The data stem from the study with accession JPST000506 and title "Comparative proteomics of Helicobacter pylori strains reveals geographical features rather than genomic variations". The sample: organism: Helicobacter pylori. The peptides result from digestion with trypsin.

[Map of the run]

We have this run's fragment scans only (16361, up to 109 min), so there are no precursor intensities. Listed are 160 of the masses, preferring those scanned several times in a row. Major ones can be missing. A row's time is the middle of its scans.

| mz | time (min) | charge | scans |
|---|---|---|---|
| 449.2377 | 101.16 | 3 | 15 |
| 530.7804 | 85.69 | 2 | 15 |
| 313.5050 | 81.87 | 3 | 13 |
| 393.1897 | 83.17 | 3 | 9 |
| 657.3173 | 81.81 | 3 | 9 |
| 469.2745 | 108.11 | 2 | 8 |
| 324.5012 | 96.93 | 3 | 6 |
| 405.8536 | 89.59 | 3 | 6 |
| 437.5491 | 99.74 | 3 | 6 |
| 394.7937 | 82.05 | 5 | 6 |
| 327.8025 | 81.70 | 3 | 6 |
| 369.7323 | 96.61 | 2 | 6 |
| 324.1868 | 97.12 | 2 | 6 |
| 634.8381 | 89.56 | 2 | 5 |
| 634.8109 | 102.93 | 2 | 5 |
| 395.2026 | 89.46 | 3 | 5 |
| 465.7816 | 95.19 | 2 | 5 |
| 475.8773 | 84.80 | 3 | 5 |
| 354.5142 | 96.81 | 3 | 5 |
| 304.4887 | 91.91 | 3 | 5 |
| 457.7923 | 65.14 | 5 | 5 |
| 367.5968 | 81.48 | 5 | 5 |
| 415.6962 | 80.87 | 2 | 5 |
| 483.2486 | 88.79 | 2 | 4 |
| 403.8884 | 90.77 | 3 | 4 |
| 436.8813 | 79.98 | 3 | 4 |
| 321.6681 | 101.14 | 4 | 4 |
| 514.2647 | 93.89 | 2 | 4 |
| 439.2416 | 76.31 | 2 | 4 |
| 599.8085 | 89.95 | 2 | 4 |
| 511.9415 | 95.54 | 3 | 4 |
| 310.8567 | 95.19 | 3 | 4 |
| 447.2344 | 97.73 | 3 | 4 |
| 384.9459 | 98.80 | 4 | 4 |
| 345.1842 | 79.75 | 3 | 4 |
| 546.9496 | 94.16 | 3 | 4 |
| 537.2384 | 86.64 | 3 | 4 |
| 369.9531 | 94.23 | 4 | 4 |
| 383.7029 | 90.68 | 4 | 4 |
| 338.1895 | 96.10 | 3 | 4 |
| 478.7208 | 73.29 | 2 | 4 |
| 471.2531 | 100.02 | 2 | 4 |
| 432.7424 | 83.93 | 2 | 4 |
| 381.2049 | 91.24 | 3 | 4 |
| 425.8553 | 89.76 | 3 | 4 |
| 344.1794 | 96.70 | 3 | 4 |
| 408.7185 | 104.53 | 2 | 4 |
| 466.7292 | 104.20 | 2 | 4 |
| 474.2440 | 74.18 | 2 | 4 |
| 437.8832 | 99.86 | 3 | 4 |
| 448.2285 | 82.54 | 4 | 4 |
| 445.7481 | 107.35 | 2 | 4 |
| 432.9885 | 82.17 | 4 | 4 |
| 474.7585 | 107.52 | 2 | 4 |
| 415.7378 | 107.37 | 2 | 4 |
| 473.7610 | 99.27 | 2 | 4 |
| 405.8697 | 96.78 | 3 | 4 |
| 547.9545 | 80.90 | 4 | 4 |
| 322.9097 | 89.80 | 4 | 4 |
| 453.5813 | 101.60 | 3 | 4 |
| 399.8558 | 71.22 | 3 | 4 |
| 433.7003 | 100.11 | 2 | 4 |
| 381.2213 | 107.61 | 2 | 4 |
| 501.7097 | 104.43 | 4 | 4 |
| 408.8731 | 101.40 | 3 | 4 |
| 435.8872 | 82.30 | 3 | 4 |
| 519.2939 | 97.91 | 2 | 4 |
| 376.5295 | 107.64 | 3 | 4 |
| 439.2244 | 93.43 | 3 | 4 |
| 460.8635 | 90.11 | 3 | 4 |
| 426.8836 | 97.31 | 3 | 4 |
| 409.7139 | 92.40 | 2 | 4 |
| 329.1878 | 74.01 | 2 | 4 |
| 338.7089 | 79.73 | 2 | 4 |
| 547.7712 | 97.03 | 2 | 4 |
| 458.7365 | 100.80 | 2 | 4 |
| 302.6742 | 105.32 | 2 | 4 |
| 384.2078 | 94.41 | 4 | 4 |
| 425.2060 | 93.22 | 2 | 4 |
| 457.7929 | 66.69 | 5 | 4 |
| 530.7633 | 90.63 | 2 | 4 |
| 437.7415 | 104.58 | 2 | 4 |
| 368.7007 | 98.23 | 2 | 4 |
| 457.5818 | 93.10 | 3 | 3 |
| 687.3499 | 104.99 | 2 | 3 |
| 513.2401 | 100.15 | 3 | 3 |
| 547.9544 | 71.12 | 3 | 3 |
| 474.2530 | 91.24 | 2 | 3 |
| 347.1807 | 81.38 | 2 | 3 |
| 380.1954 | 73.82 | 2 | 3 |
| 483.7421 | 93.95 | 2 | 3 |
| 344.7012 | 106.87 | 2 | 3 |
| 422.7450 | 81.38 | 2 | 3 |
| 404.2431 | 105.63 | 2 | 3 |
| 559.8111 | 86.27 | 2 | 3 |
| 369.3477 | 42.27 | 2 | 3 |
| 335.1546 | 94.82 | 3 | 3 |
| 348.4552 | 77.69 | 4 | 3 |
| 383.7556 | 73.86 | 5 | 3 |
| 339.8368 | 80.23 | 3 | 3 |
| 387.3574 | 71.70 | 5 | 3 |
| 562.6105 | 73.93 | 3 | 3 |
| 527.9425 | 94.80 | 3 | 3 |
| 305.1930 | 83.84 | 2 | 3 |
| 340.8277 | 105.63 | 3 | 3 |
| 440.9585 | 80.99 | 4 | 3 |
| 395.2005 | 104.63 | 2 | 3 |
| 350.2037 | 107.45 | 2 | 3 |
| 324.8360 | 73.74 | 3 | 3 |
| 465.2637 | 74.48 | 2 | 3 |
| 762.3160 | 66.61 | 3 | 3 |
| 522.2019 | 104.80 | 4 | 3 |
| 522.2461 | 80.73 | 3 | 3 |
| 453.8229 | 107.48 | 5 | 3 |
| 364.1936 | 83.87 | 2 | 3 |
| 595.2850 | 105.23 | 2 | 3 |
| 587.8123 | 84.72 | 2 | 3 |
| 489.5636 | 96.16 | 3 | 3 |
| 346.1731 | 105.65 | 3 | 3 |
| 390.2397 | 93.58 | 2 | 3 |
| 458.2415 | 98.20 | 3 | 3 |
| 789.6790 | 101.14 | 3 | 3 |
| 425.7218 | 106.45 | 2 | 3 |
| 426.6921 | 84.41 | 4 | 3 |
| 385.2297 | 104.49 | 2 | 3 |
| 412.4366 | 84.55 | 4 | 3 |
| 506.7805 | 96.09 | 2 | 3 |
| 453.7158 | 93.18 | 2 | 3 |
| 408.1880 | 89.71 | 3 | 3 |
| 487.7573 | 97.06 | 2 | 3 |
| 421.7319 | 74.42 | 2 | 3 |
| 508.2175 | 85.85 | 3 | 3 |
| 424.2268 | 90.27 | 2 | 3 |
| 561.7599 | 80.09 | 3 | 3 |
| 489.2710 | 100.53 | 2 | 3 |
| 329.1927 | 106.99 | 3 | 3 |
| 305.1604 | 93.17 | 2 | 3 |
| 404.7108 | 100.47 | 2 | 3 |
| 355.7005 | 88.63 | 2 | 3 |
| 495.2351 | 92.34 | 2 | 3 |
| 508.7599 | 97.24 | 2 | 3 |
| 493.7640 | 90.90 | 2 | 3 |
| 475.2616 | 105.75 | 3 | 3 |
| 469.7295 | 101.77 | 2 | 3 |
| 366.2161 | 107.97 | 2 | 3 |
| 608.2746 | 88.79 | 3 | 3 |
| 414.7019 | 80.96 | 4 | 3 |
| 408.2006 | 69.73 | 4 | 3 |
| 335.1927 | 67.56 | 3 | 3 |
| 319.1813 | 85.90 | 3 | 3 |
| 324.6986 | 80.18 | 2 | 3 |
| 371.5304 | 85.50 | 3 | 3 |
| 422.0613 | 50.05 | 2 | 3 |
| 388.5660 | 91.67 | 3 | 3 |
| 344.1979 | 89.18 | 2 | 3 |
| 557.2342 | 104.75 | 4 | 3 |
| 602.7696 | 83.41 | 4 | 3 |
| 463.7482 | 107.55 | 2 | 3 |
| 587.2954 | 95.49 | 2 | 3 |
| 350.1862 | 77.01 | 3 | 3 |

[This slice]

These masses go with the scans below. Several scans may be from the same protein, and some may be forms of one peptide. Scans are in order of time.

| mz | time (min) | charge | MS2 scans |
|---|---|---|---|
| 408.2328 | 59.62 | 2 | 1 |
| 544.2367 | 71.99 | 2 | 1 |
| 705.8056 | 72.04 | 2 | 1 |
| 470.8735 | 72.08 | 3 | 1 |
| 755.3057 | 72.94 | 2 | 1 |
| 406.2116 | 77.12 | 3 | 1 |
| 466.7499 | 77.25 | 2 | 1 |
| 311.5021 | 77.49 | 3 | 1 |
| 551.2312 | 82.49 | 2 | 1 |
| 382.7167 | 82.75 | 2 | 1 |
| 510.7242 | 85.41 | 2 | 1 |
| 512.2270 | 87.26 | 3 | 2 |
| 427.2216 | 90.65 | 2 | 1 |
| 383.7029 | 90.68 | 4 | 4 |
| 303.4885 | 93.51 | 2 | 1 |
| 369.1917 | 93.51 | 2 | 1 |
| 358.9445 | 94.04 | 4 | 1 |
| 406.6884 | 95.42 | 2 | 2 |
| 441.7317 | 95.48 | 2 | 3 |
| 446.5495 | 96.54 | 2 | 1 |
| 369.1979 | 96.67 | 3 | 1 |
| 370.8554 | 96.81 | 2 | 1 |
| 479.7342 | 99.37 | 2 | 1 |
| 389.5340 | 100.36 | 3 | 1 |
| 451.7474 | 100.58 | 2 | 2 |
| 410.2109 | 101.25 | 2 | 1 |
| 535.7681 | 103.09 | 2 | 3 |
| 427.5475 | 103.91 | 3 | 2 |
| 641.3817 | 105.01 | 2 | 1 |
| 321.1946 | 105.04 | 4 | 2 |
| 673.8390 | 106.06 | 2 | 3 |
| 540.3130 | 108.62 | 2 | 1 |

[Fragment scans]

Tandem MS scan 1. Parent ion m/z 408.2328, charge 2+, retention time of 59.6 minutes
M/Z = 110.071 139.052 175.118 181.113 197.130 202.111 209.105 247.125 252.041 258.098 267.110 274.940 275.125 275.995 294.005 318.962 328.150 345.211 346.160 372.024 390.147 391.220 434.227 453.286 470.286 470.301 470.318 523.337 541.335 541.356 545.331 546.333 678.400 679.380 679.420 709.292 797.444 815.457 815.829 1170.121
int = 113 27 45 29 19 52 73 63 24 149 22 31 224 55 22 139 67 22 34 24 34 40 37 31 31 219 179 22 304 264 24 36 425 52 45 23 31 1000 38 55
Call: HHAPVVR
Confidence in the match: highly likely
Source protein: GlutamylGlutaminyl-tRNA synthetase (gltX2, O25360)
Annotation: 175.118 y1, 470.301 y4, 678.400 y6, 275.125 b2, 346.160 b3, 453.286 y4-NH3, 328.150 b3-H2O, 815.457 precursor, 110.071 imm(H)

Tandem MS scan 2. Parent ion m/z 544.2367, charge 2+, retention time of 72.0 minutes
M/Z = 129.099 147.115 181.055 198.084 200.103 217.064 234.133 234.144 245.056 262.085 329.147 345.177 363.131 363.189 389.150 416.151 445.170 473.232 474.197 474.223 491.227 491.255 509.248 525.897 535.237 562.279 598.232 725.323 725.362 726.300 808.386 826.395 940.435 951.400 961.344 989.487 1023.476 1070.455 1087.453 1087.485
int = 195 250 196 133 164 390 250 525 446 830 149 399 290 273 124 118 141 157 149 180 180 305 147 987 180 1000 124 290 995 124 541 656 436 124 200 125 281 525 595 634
Call: M[Oxidation]NTYAQESK
Confidence in the match: almost certain
Source protein: Urease accessory protein UreH (ureH, Q09067)
Annotation: 147.115 y1, 234.144 y2, 363.189 y3, 491.255 y4, 562.279 y5, 826.395 y7, 940.435 y8, 262.085 b2, 363.131 b3, 345.177 y3-H2O, 473.232 y4-H2O, 474.223 y4-NH3, 808.386 y7-H2O, 245.056 b2-NH3, 535.237 precursor-H2O++, 200.103 int(AQ), 329.147 int(AQE)

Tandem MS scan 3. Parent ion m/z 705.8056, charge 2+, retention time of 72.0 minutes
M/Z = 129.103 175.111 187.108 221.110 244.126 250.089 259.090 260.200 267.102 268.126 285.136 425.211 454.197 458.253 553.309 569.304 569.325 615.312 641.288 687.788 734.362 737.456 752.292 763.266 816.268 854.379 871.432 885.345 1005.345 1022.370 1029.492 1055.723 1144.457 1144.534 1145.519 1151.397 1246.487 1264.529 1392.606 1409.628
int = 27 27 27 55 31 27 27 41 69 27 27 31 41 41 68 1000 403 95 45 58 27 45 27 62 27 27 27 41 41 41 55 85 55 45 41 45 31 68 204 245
Call: EHDGTHSEEELK
Confidence in the match: highly likely
Source protein: HlyC/CorC family transporter (F7218_03005, A0A7K1P066)
Annotation: 260.200 y2, 734.362 y6, 871.432 y7, 1029.492 y9, 1144.534 y10, 641.288 y11++, 1022.370 b9, 1264.529 b11, 129.103 y1-H2O, 854.379 y7-NH3, 1246.487 b11-H2O

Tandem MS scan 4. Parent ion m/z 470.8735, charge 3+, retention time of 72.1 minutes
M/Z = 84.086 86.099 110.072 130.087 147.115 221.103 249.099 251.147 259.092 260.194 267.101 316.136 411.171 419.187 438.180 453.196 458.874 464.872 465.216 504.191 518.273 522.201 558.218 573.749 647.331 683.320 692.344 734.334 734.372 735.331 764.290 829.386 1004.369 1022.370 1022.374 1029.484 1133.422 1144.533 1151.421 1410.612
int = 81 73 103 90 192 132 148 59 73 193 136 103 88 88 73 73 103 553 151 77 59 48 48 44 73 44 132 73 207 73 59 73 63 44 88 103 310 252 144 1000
The same neutral mass as scan 3, at another charge and at about the same time. The peaks in common include that scan's b9, y2, y9 and y10.
Call: EHDGTHSEEELK
Confidence in the match: almost certain
Source protein: HlyC/CorC family transporter (F7218_03005, A0A7K1P066)
Annotation: 147.115 y1, 260.194 y2, 518.273 y4, 647.331 y5, 1029.484 y9, 1144.533 y10, 764.290 b7, 1022.374 b9, 1151.421 b10, 130.087 y1-NH3, 249.099 b2-H2O, 522.201 b5-H2O, 1004.369 b9-H2O, 1133.422 b10-H2O, 464.872 precursor-H2O+++, 1410.612 precursor, 259.092 int(EE), 86.099 imm(L/I), 110.072 imm(H)

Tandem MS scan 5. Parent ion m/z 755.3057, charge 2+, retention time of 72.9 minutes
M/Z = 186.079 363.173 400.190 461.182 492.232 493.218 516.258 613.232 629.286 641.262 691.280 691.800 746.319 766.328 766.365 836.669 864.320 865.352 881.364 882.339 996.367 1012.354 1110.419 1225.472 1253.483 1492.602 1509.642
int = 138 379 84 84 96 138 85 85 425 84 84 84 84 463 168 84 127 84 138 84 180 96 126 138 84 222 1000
Call: AGGVDNDDHHEGMR
Confidence in the match: almost certain
Source protein: a variant or close relative of Penta-phosphate guanosine-3'-pyrophosphohydrolase (BIZ48_03960, A0A1Q9J9R2)
Annotation: 492.232 y4, 629.286 y5, 766.328 y6, 881.364 y7, 1110.419 y9, 1225.472 y10, 613.232 y10++, 691.280 y12++, 400.190 b5, 864.320 b9-NH3, 746.319 precursor-H2O++

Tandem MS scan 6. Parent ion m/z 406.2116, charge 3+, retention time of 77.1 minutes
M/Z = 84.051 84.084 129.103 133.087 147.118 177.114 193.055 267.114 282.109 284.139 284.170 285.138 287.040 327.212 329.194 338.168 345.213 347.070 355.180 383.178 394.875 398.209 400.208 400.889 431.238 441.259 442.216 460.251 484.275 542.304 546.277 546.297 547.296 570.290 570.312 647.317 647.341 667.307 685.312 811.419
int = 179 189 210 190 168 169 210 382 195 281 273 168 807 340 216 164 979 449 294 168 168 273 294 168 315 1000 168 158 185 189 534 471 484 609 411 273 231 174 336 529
Call: RGLNETSNPTK
Confidence in the match: almost certain
Source protein: site-specific DNA-methyltransferase (adenine-specific) (EC518_04655, A0A438XPA3)
Annotation: 345.213 y3, 546.297 y5, 647.341 y6, 327.212 b3, 441.259 b4, 570.290 b5, 129.103 y1-H2O, 542.304 a5, 400.208 precursor-H2O+++

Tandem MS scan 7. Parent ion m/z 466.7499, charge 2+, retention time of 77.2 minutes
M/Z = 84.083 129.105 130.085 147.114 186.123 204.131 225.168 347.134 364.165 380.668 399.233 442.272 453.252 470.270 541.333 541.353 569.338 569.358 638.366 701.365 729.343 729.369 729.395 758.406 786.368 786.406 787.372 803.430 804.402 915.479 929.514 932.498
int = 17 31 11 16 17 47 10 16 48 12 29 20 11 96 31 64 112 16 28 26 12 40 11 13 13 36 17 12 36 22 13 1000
Call: RIEAVC[Carbamidomethyl]GK
Confidence in the match: almost certain
Source protein: Alanine--tRNA ligase (alaS, Q9ZJY5)
Annotation: 147.114 y1, 204.131 y2, 364.165 y3, 399.233 b3, 470.270 b4, 569.338 b5, 729.369 b6, 786.406 b7, 130.085 y1-NH3, 186.123 y2-H2O, 347.134 y3-NH3, 453.252 b4-NH3, 932.498 precursor

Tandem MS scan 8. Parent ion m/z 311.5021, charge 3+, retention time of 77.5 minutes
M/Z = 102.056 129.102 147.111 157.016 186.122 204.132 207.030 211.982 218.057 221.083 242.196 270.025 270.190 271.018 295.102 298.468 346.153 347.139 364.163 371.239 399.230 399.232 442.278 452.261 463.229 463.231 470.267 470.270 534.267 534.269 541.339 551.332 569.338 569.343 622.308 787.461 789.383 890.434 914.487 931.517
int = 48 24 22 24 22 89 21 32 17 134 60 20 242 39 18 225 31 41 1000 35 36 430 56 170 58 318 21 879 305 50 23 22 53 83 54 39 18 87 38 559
Same neutral mass as scan 7, at another charge and at about the same time. Shared peaks include that scan's b3, b4, b5, y1, y2 and y3.
Call: RIEAVC[Carbamidomethyl]GK
Confidence in the match: almost certain
Source protein: Alanine--tRNA ligase (alaS, Q9ZJY5)
Annotation: 147.111 y1, 204.132 y2, 364.163 y3, 463.231 y4, 534.269 y5, 270.190 b2, 399.232 b3, 470.270 b4, 569.343 b5, 129.102 y1-H2O, 186.122 y2-H2O, 346.153 y3-H2O, 347.139 y3-NH3, 452.261 b4-H2O, 551.332 b5-H2O, 242.196 a2, 371.239 a3, 442.278 a4, 541.339 a5, 218.057 int(C[Carbamidomethyl]G), 102.056 imm(E)

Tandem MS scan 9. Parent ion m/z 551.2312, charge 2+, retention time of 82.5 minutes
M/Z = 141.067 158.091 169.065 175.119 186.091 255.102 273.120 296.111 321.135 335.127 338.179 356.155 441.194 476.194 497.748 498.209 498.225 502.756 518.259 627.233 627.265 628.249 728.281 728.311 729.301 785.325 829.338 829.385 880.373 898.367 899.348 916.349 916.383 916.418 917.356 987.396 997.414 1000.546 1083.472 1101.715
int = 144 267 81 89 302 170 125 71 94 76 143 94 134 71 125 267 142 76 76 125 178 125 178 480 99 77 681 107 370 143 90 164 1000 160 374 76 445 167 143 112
Call: NASTTEC[Carbamidomethyl]YR
Confidence in the match: almost certain
Source protein: Cell division protein FtsZ (ftsZ, A0A1Q2RL55)
Annotation: 175.119 y1, 338.179 y2, 498.209 y3, 627.265 y4, 728.311 y5, 829.338 y6, 916.383 y7, 186.091 b2, 273.120 b3, 898.367 y7-H2O, 899.348 y7-NH3, 356.155 b4-H2O, 158.091 a2

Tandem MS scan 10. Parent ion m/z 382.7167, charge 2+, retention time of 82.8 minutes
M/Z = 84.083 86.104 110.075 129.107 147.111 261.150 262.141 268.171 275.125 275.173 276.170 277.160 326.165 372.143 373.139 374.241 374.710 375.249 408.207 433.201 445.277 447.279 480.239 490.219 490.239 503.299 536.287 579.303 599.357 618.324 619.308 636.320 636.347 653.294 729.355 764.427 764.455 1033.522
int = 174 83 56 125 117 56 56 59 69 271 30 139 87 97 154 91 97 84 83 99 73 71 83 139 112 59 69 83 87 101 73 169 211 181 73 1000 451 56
Call: KGVFADK
Confidence in the match: highly likely
Source protein: Phenylalanine--tRNA ligase alpha subunit (pheS, P56146)
Annotation: 147.111 y1, 262.141 y2, 480.239 y4, 579.303 y5, 636.347 y6, 503.299 b5, 618.324 b6, 619.308 y6-NH3, 764.427 precursor

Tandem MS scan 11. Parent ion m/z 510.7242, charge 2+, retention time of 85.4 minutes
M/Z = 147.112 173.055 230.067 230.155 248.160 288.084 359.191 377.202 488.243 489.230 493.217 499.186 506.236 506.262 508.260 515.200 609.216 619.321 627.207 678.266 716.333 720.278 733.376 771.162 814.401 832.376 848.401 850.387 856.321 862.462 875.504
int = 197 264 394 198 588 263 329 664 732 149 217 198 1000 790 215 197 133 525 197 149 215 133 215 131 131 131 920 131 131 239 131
Call: GDDNLEETK
Confidence in the match: almost certain
Source protein: Proline--tRNA ligase (proS, A0A496JFF8)
Annotation: 147.112 y1, 248.160 y2, 377.202 y3, 619.321 y5, 733.376 y6, 848.401 y7, 173.055 b2, 288.084 b3, 515.200 b5, 359.191 y3-H2O, 488.243 y4-H2O, 716.333 y6-NH3, 856.321 b8-H2O

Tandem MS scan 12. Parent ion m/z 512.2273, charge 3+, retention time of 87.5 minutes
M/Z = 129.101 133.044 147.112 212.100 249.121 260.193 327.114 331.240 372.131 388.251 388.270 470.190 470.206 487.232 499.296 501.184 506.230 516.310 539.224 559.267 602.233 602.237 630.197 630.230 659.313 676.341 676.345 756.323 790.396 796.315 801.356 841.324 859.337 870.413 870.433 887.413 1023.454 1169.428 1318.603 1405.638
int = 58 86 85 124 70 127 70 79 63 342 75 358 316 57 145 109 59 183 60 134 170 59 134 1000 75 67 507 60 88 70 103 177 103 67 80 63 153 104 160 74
Call: ESDRC[Carbamidomethyl]PNC[Carbamidomethyl]QGALK
Confidence in the match: almost certain
Source protein: a variant or close relative of Proline--tRNA ligase (proS, A0A496JFF8)
Annotation: 147.112 y1, 260.193 y2, 331.240 y3, 388.251 y4, 516.310 y5, 676.345 y6, 790.396 y7, 1318.603 y11, 1405.638 y12, 859.337 b7, 129.101 y1-H2O, 499.296 y5-NH3, 659.313 y6-NH3, 870.413 y8-NH3, 470.206 b4-H2O, 630.230 b5-H2O, 841.324 b7-H2O, 501.184 b8-H2O++, 506.230 precursor-H2O+++, 133.044 imm(C(cam))

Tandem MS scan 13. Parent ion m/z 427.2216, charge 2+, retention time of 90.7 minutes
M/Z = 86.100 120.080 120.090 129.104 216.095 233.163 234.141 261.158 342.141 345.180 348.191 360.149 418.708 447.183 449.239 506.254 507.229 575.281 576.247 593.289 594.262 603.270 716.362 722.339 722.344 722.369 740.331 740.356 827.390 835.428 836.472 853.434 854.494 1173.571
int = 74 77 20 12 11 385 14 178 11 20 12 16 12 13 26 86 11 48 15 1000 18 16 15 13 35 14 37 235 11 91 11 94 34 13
Call: LFSGSQSK
Confidence in the match: almost certain
Source protein: Plasminogen-binding protein PgbA (pgbA, Q9ZLW8)
Annotation: 234.141 y2, 449.239 y4, 506.254 y5, 593.289 y6, 740.356 y7, 261.158 b2, 348.191 b3, 129.104 y1-H2O, 345.180 y3-NH3, 575.281 y6-H2O, 722.344 y7-H2O, 603.270 b6-NH3, 233.163 a2, 418.708 precursor-NH3++, 853.434 precursor, 360.149 int(SGSQ), 120.080 imm(F)

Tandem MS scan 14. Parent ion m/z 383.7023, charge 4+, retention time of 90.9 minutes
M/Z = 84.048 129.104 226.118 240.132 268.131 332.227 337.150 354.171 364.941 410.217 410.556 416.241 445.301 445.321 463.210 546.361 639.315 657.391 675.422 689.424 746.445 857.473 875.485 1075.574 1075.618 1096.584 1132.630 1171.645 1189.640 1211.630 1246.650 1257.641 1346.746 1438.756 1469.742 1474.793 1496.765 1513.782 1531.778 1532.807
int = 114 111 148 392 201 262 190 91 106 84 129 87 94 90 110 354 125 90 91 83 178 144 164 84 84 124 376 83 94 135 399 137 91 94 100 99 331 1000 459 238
Call: EGVNKEEAETIK[Carbamidomethyl]K
Confidence in the match: more likely than not
Source protein: Large ribosomal subunit protein bL12 (rplL, P55834), if the peptide is right
Annotation: 332.227 y2, 445.321 y3, 546.361 y4, 746.445 y6, 875.485 y7, 1132.630 y9, 1246.650 y10, 129.104 y1-H2O, 657.391 y5-H2O, 857.473 y7-H2O, 268.131 b3-H2O, 639.315 b6-H2O

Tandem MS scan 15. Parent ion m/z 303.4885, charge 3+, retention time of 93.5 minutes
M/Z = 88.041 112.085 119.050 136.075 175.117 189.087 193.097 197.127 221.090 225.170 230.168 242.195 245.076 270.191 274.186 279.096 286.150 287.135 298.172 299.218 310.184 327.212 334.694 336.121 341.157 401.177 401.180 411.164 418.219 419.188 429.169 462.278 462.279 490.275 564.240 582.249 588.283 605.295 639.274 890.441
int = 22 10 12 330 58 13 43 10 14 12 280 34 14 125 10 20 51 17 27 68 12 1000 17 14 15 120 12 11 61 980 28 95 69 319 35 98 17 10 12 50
Call: RLGYDER
Confidence in the match: almost certain
Source protein: Cyclopropane-fatty-acyl-phospholipid synthase (cfa, A0AAD1DD86)
Annotation: 175.117 y1, 419.188 y3, 582.249 y4, 639.274 y5, 270.191 b2, 327.212 b3, 490.275 b4, 605.295 b5, 286.150 y2-H2O, 287.135 y2-NH3, 401.177 y3-H2O, 564.240 y4-H2O, 310.184 b3-NH3, 242.195 a2, 299.218 a3, 462.279 a4, 193.097 int(GY-CO), 221.090 int(GY), 245.076 int(DE), 279.096 int(YD), 112.085 imm(R-NH3), 136.075 imm(Y)

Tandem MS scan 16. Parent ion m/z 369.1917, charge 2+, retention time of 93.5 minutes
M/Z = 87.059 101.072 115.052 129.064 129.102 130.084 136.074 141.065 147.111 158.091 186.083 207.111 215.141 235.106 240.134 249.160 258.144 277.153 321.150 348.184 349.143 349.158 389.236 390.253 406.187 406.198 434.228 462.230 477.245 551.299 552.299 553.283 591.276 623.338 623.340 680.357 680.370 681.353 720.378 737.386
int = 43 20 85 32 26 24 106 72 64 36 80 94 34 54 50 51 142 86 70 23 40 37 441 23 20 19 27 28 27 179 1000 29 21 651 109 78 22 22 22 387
Call: GGAYLEK
Confidence in the match: almost certain
Source protein: Fe(2+) transporter FeoB (feoB, O25396)
Annotation: 147.111 y1, 389.236 y3, 552.299 y4, 623.340 y5, 680.357 y6, 115.052 b2, 186.083 b3, 349.143 b4, 462.230 b5, 591.276 b6, 129.102 y1-H2O, 130.084 y1-NH3, 258.144 y2-H2O, 158.091 a3, 101.072 int(GA-CO), 129.064 int(GA), 207.111 int(AY-CO), 235.106 int(AY), 249.160 int(YL-CO), 277.153 int(YL), 406.198 int(YLE), 136.074 imm(Y)

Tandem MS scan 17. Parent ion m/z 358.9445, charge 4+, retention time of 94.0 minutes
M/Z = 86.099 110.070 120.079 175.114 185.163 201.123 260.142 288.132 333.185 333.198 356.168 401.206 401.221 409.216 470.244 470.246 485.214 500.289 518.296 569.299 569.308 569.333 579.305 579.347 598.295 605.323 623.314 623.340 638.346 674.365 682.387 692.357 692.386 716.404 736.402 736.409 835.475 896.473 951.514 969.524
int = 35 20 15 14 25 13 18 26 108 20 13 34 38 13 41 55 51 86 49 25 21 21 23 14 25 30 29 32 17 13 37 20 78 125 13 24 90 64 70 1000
Call: QNNQIVITTHHK
Confidence in the match: highly likely
Source protein: Endonuclease MutS2 (mutS2, A0AAE7DUL3)
Annotation: 623.314 y5, 736.409 y6, 835.475 y7, 485.214 b4, 598.295 b5, 605.323 y5-H2O, 86.099 imm(L/I), 110.070 imm(H)

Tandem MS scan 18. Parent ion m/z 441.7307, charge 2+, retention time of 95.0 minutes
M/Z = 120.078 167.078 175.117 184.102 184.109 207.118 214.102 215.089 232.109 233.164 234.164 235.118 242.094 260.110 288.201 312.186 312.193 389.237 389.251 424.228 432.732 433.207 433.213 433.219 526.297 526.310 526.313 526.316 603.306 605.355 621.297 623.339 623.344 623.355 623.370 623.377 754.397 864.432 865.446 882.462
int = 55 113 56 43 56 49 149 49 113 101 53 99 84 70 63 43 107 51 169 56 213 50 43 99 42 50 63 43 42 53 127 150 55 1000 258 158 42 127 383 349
Call: QMPHTLR
Confidence in the match: almost certain
Source protein: Glutamine synthetase (glnA, P94845)
Annotation: 175.117 y1, 288.201 y2, 389.251 y3, 526.310 y4, 623.355 y5, 312.186 y5++, 754.397 y6, 260.110 b2, 605.355 y5-H2O, 242.094 b2-H2O, 232.109 a2, 432.732 precursor-H2O++, 433.219 precursor-NH3++, 882.462 precursor, 235.118 int(PH)

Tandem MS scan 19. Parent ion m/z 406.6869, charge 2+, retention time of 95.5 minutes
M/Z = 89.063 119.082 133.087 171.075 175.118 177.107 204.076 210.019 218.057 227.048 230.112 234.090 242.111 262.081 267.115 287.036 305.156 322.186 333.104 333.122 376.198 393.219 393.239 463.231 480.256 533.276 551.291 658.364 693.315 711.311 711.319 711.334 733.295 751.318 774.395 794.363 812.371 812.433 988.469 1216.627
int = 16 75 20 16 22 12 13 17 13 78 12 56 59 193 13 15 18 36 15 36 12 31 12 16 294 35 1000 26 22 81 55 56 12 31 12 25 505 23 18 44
Call: TC[Carbamidomethyl]ASAFR
Confidence in the match: almost certain
Source protein: Cyclopropane-fatty-acyl-phospholipid synthase (cfa, A0AAD1DD86)
Annotation: 175.118 y1, 322.186 y2, 393.219 y3, 480.256 y4, 551.291 y5, 711.319 y6, 262.081 b2, 333.122 b3, 305.156 y2-NH3, 376.198 y3-NH3, 463.231 y4-NH3, 533.276 y5-H2O, 693.315 y6-H2O, 234.090 a2, 812.371 precursor, 230.112 int(ASA)

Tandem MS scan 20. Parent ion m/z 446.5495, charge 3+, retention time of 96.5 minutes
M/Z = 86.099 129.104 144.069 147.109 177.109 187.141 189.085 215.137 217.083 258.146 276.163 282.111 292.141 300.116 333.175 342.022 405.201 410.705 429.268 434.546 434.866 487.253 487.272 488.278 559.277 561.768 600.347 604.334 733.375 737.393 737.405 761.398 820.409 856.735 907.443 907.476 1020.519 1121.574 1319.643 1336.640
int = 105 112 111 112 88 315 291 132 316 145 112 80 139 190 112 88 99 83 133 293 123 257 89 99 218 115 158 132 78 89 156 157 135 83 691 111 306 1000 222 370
Call: DTTLSSEAKEEK
Confidence in the match: almost certain
Source protein: Fe(2+) transporter FeoB (feoB, O25396)
Annotation: 405.201 y3, 604.334 y5, 733.375 y6, 820.409 y7, 410.705 y7++, 907.443 y8, 1020.519 y9, 1121.574 y10, 217.083 b2, 129.104 y1-H2O, 258.146 y2-H2O, 300.116 b3-H2O, 189.085 a2, 86.099 imm(L/I)

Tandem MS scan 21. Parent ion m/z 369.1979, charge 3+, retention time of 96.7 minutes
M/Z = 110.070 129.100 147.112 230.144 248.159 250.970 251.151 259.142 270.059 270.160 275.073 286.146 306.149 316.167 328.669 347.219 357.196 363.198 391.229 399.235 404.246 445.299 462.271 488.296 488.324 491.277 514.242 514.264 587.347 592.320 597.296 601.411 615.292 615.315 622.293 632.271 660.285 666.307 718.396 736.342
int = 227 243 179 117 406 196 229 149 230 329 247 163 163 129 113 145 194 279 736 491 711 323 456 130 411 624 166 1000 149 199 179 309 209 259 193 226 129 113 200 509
Call: RELDTSGVTK
Confidence in the match: almost certain
Source protein: Plasminogen-binding protein PgbA (pgbA, Q9ZLW8)
Annotation: 147.112 y1, 248.159 y2, 347.219 y3, 404.246 y4, 491.277 y5, 592.320 y6, 286.146 b2, 399.235 b3, 514.264 b4, 615.315 b5, 129.100 y1-H2O, 230.144 y2-H2O, 597.296 b5-H2O, 363.198 precursor-H2O+++

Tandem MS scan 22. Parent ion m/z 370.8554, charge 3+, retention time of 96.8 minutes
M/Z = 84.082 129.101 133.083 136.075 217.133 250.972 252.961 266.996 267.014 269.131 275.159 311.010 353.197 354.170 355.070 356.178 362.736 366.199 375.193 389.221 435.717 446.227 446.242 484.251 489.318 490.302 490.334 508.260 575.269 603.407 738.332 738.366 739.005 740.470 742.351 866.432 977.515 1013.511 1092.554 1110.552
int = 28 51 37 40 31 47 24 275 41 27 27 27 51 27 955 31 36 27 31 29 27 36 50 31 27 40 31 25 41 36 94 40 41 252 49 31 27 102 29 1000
Call: PFKYEGNQK
Confidence in the match: highly likely
Source protein: Cell division protein FtsZ (ftsZ, A0A1Q2RL55)
Annotation: 389.221 y3, 446.242 y4, 575.269 y5, 738.332 y6, 866.432 y7, 1013.511 y8, 129.101 y1-H2O, 217.133 a2, 1110.552 precursor, 84.082 imm(K-NH3), 136.075 imm(Y)

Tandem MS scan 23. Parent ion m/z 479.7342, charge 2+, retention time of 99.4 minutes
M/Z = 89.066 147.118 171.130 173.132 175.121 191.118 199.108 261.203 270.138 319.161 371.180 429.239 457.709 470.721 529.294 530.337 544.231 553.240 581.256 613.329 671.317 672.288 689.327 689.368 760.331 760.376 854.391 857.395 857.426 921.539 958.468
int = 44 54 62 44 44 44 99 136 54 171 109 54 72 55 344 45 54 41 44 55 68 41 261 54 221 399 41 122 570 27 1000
Call: TPAC[Carbamidomethyl]PIGDK
Confidence in the match: almost certain
Source protein: Sodium:calcium antiporter (C2R72_02420, A0A2T6VR64)
Annotation: 319.161 y3, 529.294 y5, 689.327 y6, 760.376 y7, 857.426 y8, 199.108 b2, 671.317 y6-H2O, 958.468 precursor

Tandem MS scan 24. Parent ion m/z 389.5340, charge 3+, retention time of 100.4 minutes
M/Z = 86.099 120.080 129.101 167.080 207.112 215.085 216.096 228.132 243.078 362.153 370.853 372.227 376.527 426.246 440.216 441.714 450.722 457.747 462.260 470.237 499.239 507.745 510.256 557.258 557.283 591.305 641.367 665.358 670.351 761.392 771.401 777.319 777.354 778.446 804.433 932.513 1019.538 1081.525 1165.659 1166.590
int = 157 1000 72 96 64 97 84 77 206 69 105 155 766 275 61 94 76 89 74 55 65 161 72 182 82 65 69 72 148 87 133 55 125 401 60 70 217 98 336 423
Call: FSQYSKPGPR
Confidence in the match: almost certain
Source protein: Oxygen-independent coproporphyrinogen III oxidase (hemN, O25376)
Annotation: 426.246 y4, 641.367 y6, 804.433 y7, 932.513 y8, 1019.538 y9, 457.747 y8-H2O++, 207.112 a2, 1166.590 precursor, 120.080 imm(F)

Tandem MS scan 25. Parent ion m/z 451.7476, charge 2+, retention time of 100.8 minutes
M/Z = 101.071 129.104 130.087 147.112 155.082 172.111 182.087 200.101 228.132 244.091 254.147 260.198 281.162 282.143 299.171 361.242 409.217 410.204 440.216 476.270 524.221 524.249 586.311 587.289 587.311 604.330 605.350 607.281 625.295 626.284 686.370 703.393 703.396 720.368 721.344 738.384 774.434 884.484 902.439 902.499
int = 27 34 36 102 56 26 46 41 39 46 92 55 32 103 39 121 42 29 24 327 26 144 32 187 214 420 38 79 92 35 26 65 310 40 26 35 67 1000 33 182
Call: QAVQDTIK
Confidence in the match: almost certain
Source protein: Chemotaxis protein (CV728_07105, A0A518YGP1)
Annotation: 147.112 y1, 260.198 y2, 361.242 y3, 476.270 y4, 604.330 y5, 703.396 y6, 774.434 y7, 200.101 b2, 299.171 b3, 129.104 y1-H2O, 130.087 y1-NH3, 586.311 y5-H2O, 686.370 y6-NH3, 281.162 b3-H2O, 282.143 b3-NH3, 409.217 b4-H2O, 410.204 b4-NH3, 524.249 b5-H2O, 625.295 b6-H2O, 626.284 b6-NH3, 738.384 b7-H2O, 101.071 a1, 228.132 int(VQ), 244.091 int(QD)

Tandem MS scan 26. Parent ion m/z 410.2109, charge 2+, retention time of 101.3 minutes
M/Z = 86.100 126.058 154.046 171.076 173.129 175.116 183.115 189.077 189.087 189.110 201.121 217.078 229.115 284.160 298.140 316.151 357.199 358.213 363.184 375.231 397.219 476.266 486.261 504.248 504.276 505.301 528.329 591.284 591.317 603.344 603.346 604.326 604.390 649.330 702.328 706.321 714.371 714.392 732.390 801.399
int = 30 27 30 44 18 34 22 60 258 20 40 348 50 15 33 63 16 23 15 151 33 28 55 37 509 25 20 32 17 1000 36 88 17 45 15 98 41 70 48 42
Call: SEVESIR
Confidence in the match: almost certain
Source protein: DUF177 domain-containing protein (HGK51_01040, A0ABD7CBK0)
Annotation: 175.116 y1, 375.231 y3, 504.276 y4, 603.346 y5, 732.390 y6, 217.078 b2, 316.151 b3, 358.213 y3-NH3, 486.261 y4-H2O, 714.371 y6-H2O, 298.140 b3-H2O, 189.087 a2, 173.129 int(SI-CO), 201.121 int(SI)

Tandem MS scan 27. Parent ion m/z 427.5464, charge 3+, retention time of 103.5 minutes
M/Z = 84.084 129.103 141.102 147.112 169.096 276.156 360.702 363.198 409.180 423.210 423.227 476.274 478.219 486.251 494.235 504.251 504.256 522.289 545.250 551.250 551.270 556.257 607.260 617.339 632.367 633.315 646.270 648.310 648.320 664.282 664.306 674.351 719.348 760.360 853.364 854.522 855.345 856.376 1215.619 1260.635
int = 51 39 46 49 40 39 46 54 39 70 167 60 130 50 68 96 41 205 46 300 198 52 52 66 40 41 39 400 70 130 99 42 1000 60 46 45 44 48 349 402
Call: RM[Oxidation]VTLGEDTSR
Confidence in the match: highly likely
Source protein: Acid--amine ligase YgiC (ygiC, A0AAD1G4H9)
Annotation: 363.198 y3, 478.219 y4, 607.260 y5, 664.282 y6, 504.256 b4, 617.339 b5, 674.351 b6, 646.270 y6-H2O, 486.251 b4-H2O, 545.250 b10-NH3++

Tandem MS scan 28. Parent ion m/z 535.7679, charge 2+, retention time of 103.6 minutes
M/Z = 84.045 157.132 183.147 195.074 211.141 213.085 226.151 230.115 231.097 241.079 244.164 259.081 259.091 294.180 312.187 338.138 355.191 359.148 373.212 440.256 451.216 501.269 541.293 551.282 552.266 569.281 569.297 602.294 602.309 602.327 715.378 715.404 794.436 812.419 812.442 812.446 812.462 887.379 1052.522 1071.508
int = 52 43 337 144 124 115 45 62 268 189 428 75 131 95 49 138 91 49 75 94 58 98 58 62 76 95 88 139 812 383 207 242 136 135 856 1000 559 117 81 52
Call: EEPITQEPK
Confidence in the match: almost certain
Source protein: Uncharacterized protein (B0X41_04690, A0AB36KD79)
Annotation: 244.164 y2, 373.212 y3, 501.269 y4, 602.309 y5, 715.404 y6, 812.446 y7, 259.091 b2, 355.191 y3-H2O, 794.436 y7-H2O, 241.079 b2-H2O, 338.138 b3-H2O, 451.216 b4-H2O, 552.266 b5-H2O, 231.097 a2, 230.115 int(TQ), 84.045 imm(E-H2O)

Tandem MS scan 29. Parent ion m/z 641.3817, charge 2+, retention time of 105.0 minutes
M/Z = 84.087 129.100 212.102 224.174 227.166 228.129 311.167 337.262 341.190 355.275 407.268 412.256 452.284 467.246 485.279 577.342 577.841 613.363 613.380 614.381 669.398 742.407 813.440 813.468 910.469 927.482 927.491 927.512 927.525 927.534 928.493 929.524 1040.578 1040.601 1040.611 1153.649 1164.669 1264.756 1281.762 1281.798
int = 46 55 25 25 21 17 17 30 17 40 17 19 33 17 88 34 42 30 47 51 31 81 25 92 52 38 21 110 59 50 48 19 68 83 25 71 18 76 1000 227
Call: KLINAEKPNVR
Confidence in the match: almost certain
Source protein: ATP-dependent zinc metalloprotease FtsH (ftsH, P71408)
Annotation: 485.279 y4, 613.380 y5, 742.407 y6, 813.468 y7, 927.491 y8, 1040.578 y9, 1153.649 y10, 577.342 y10++, 355.275 b3, 669.398 b6, 910.469 y8-NH3, 224.174 b2-H2O, 337.262 b3-H2O, 452.284 b4-NH3, 1281.762 precursor, 412.256 int(LINA), 577.841 y10++ isotope

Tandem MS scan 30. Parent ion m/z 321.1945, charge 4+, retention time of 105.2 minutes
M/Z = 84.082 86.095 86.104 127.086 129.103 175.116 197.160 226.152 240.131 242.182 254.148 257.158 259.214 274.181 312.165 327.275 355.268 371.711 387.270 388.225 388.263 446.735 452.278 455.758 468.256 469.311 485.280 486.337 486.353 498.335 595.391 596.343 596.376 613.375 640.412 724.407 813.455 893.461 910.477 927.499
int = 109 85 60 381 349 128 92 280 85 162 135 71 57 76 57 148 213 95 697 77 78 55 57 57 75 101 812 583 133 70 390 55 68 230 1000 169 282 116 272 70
The same neutral mass as scan 29, at another charge and at about the same time. Shared peaks include scan 29's b3, y4, y5, y7 and y8.
Call: KLINAEKPNVR
Confidence in the match: almost certain
Source protein: ATP-dependent zinc metalloprotease FtsH (ftsH, P71408)
Annotation: 175.116 y1, 388.225 y3, 485.280 y4, 613.375 y5, 371.711 y6++, 813.455 y7, 927.499 y8, 242.182 b2, 355.268 b3, 469.311 b4, 257.158 y2-NH3, 468.256 y4-NH3, 596.343 y5-NH3, 724.407 y6-H2O, 910.477 y8-NH3, 452.278 b4-NH3, 226.152 b4-H2O++, 327.275 a3, 86.095 imm(L/I)

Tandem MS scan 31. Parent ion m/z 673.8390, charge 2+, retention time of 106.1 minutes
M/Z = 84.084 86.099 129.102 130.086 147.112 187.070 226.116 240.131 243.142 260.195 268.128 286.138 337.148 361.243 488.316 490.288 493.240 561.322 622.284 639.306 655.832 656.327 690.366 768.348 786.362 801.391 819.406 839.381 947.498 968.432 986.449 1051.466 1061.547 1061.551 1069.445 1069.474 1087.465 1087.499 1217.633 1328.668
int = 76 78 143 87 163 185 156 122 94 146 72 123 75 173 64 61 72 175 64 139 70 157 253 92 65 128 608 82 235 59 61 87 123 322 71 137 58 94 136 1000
Call: EGVNKEEAETIK
Confidence in the match: almost certain
Source protein: Large ribosomal subunit protein bL12 (rplL, P55834)
Annotation: 147.112 y1, 260.195 y2, 361.243 y3, 490.288 y4, 561.322 y5, 690.366 y6, 819.406 y7, 947.498 y8, 1061.547 y9, 1217.633 y11, 187.070 b2, 286.138 b3, 786.362 b7, 986.449 b9, 1087.499 b10, 129.102 y1-H2O, 130.086 y1-NH3, 801.391 y7-H2O, 268.128 b3-H2O, 639.306 b6-H2O, 768.348 b7-H2O, 839.381 b8-H2O, 968.432 b9-H2O, 1069.474 b10-H2O, 243.142 int(NK), 86.099 imm(L/I)

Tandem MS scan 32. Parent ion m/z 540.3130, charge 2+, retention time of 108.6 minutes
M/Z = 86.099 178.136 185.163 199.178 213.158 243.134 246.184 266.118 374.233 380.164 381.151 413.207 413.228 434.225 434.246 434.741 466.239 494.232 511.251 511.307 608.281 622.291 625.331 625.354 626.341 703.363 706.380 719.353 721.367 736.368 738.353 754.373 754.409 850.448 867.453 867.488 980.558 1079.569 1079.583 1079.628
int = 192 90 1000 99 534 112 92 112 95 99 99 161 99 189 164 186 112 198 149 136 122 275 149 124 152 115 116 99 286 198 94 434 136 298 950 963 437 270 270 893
Call: VILENHQVK
Confidence in the match: more likely than not
Runners-up: IVLENHQVK (less likely)
Source protein: Bifunctional protein GlmU (glmU, Q9ZLF6), if the peptide is right
Annotation for the first candidate: 246.184 y2, 374.233 y3, 511.307 y4, 625.331 y5, 754.373 y6, 867.453 y7, 434.246 y7++, 980.558 y8, 213.158 b2, 706.380 b6, 736.368 y6-H2O, 850.448 y7-NH3, 185.163 a2, 243.134 int(LE), 380.164 int(NHQ), 381.151 int(ENH), 494.232 int(LENH), 86.099 imm(L/I)

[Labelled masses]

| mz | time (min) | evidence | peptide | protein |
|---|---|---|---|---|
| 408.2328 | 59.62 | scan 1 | HHAPVVR | gltX2 |
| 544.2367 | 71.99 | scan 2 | M[Oxidation]NTYAQESK | ureH |
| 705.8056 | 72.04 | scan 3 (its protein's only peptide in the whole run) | EHDGTHSEEELK | HlyC/CorC family transporter (A0A7K1P066) (rests on one peptide) |
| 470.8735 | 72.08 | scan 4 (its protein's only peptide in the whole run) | EHDGTHSEEELK | HlyC/CorC family transporter (A0A7K1P066) (rests on one peptide) |
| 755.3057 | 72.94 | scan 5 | AGGVDNDDHHEGMR | a variant or close relative of Penta-phosphate guanosine-3'-pyrophosphohydrolase (A0A1Q9J9R2) |
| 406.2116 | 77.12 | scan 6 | RGLNETSNPTK | site-specific DNA-methyltransferase (adenine-specific) (A0A438XPA3) |
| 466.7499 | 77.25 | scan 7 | RIEAVC[Carbamidomethyl]GK | alaS |
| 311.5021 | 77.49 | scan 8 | RIEAVC[Carbamidomethyl]GK | alaS |
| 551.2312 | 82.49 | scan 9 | NASTTEC[Carbamidomethyl]YR | ftsZ |
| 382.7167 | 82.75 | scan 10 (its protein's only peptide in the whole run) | KGVFADK | pheS (rests on one peptide) |
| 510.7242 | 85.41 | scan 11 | GDDNLEETK | proS |
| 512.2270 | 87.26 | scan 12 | ESDRC[Carbamidomethyl]PNC[Carbamidomethyl]QGALK | a variant or close relative of proS |
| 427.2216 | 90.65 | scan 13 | LFSGSQSK | pgbA |
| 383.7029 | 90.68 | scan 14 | EGVNKEEAETIK[Carbamidomethyl]K (uncertain) | rplL, if the peptide is right |
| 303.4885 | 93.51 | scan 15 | RLGYDER | cfa |
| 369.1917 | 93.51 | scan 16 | GGAYLEK | feoB |
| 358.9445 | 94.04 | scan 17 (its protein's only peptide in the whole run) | QNNQIVITTHHK | mutS2 (rests on one peptide) |
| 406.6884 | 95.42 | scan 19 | TC[Carbamidomethyl]ASAFR | cfa |
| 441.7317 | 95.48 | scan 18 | QMPHTLR | glnA |
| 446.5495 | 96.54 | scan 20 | DTTLSSEAKEEK | feoB |
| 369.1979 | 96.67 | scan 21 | RELDTSGVTK | pgbA |
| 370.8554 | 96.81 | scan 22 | PFKYEGNQK | ftsZ |
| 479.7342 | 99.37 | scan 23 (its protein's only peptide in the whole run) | TPAC[Carbamidomethyl]PIGDK | Sodium:calcium antiporter (A0A2T6VR64) (rests on one peptide) |
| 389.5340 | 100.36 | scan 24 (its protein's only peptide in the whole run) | FSQYSKPGPR | hemN (rests on one peptide) |
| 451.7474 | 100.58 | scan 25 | QAVQDTIK | Chemotaxis protein (A0A518YGP1) |
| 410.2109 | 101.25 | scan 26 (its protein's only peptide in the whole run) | SEVESIR | DUF177 domain-containing protein (A0ABD7CBK0) (rests on one peptide) |
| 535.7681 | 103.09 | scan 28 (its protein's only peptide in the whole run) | EEPITQEPK | Uncharacterized protein (A0AB36KD79) (rests on one peptide) |
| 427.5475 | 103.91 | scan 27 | RM[Oxidation]VTLGEDTSR | ygiC |
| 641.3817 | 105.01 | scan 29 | KLINAEKPNVR | ftsH |
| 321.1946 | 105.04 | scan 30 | KLINAEKPNVR | ftsH |
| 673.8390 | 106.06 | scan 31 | EGVNKEEAETIK | rplL |
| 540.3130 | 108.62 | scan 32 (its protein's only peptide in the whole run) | VILENHQVK (uncertain) | glmU, if the peptide is right (rests on one peptide) |

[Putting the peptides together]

- Scans 9 and 22: 2 peptides of Cell division protein FtsZ (ftsZ, A0A1Q2RL55). These scans cover residues 152-160 and 193-201 of its 385 residues.
- Scans 11 and 12: 2 peptides of Proline--tRNA ligase (proS, A0A496JFF8) or of its close relatives.
- Scans 13 and 21: 2 peptides of Plasminogen-binding protein PgbA (pgbA, Q9ZLW8). These scans cover residues 191-200 and 220-227 of its 450 residues.
- Scans 15 and 19: 2 peptides of Cyclopropane-fatty-acyl-phospholipid synthase (cfa, A0AAD1DD86). These scans cover residues 338-344 and 355-361 of its 389 residues.
- Scans 16 and 20: 2 peptides of Fe(2+) transporter FeoB (feoB, O25396). These scans cover residues 490-501 and 522-528 of its 642 residues.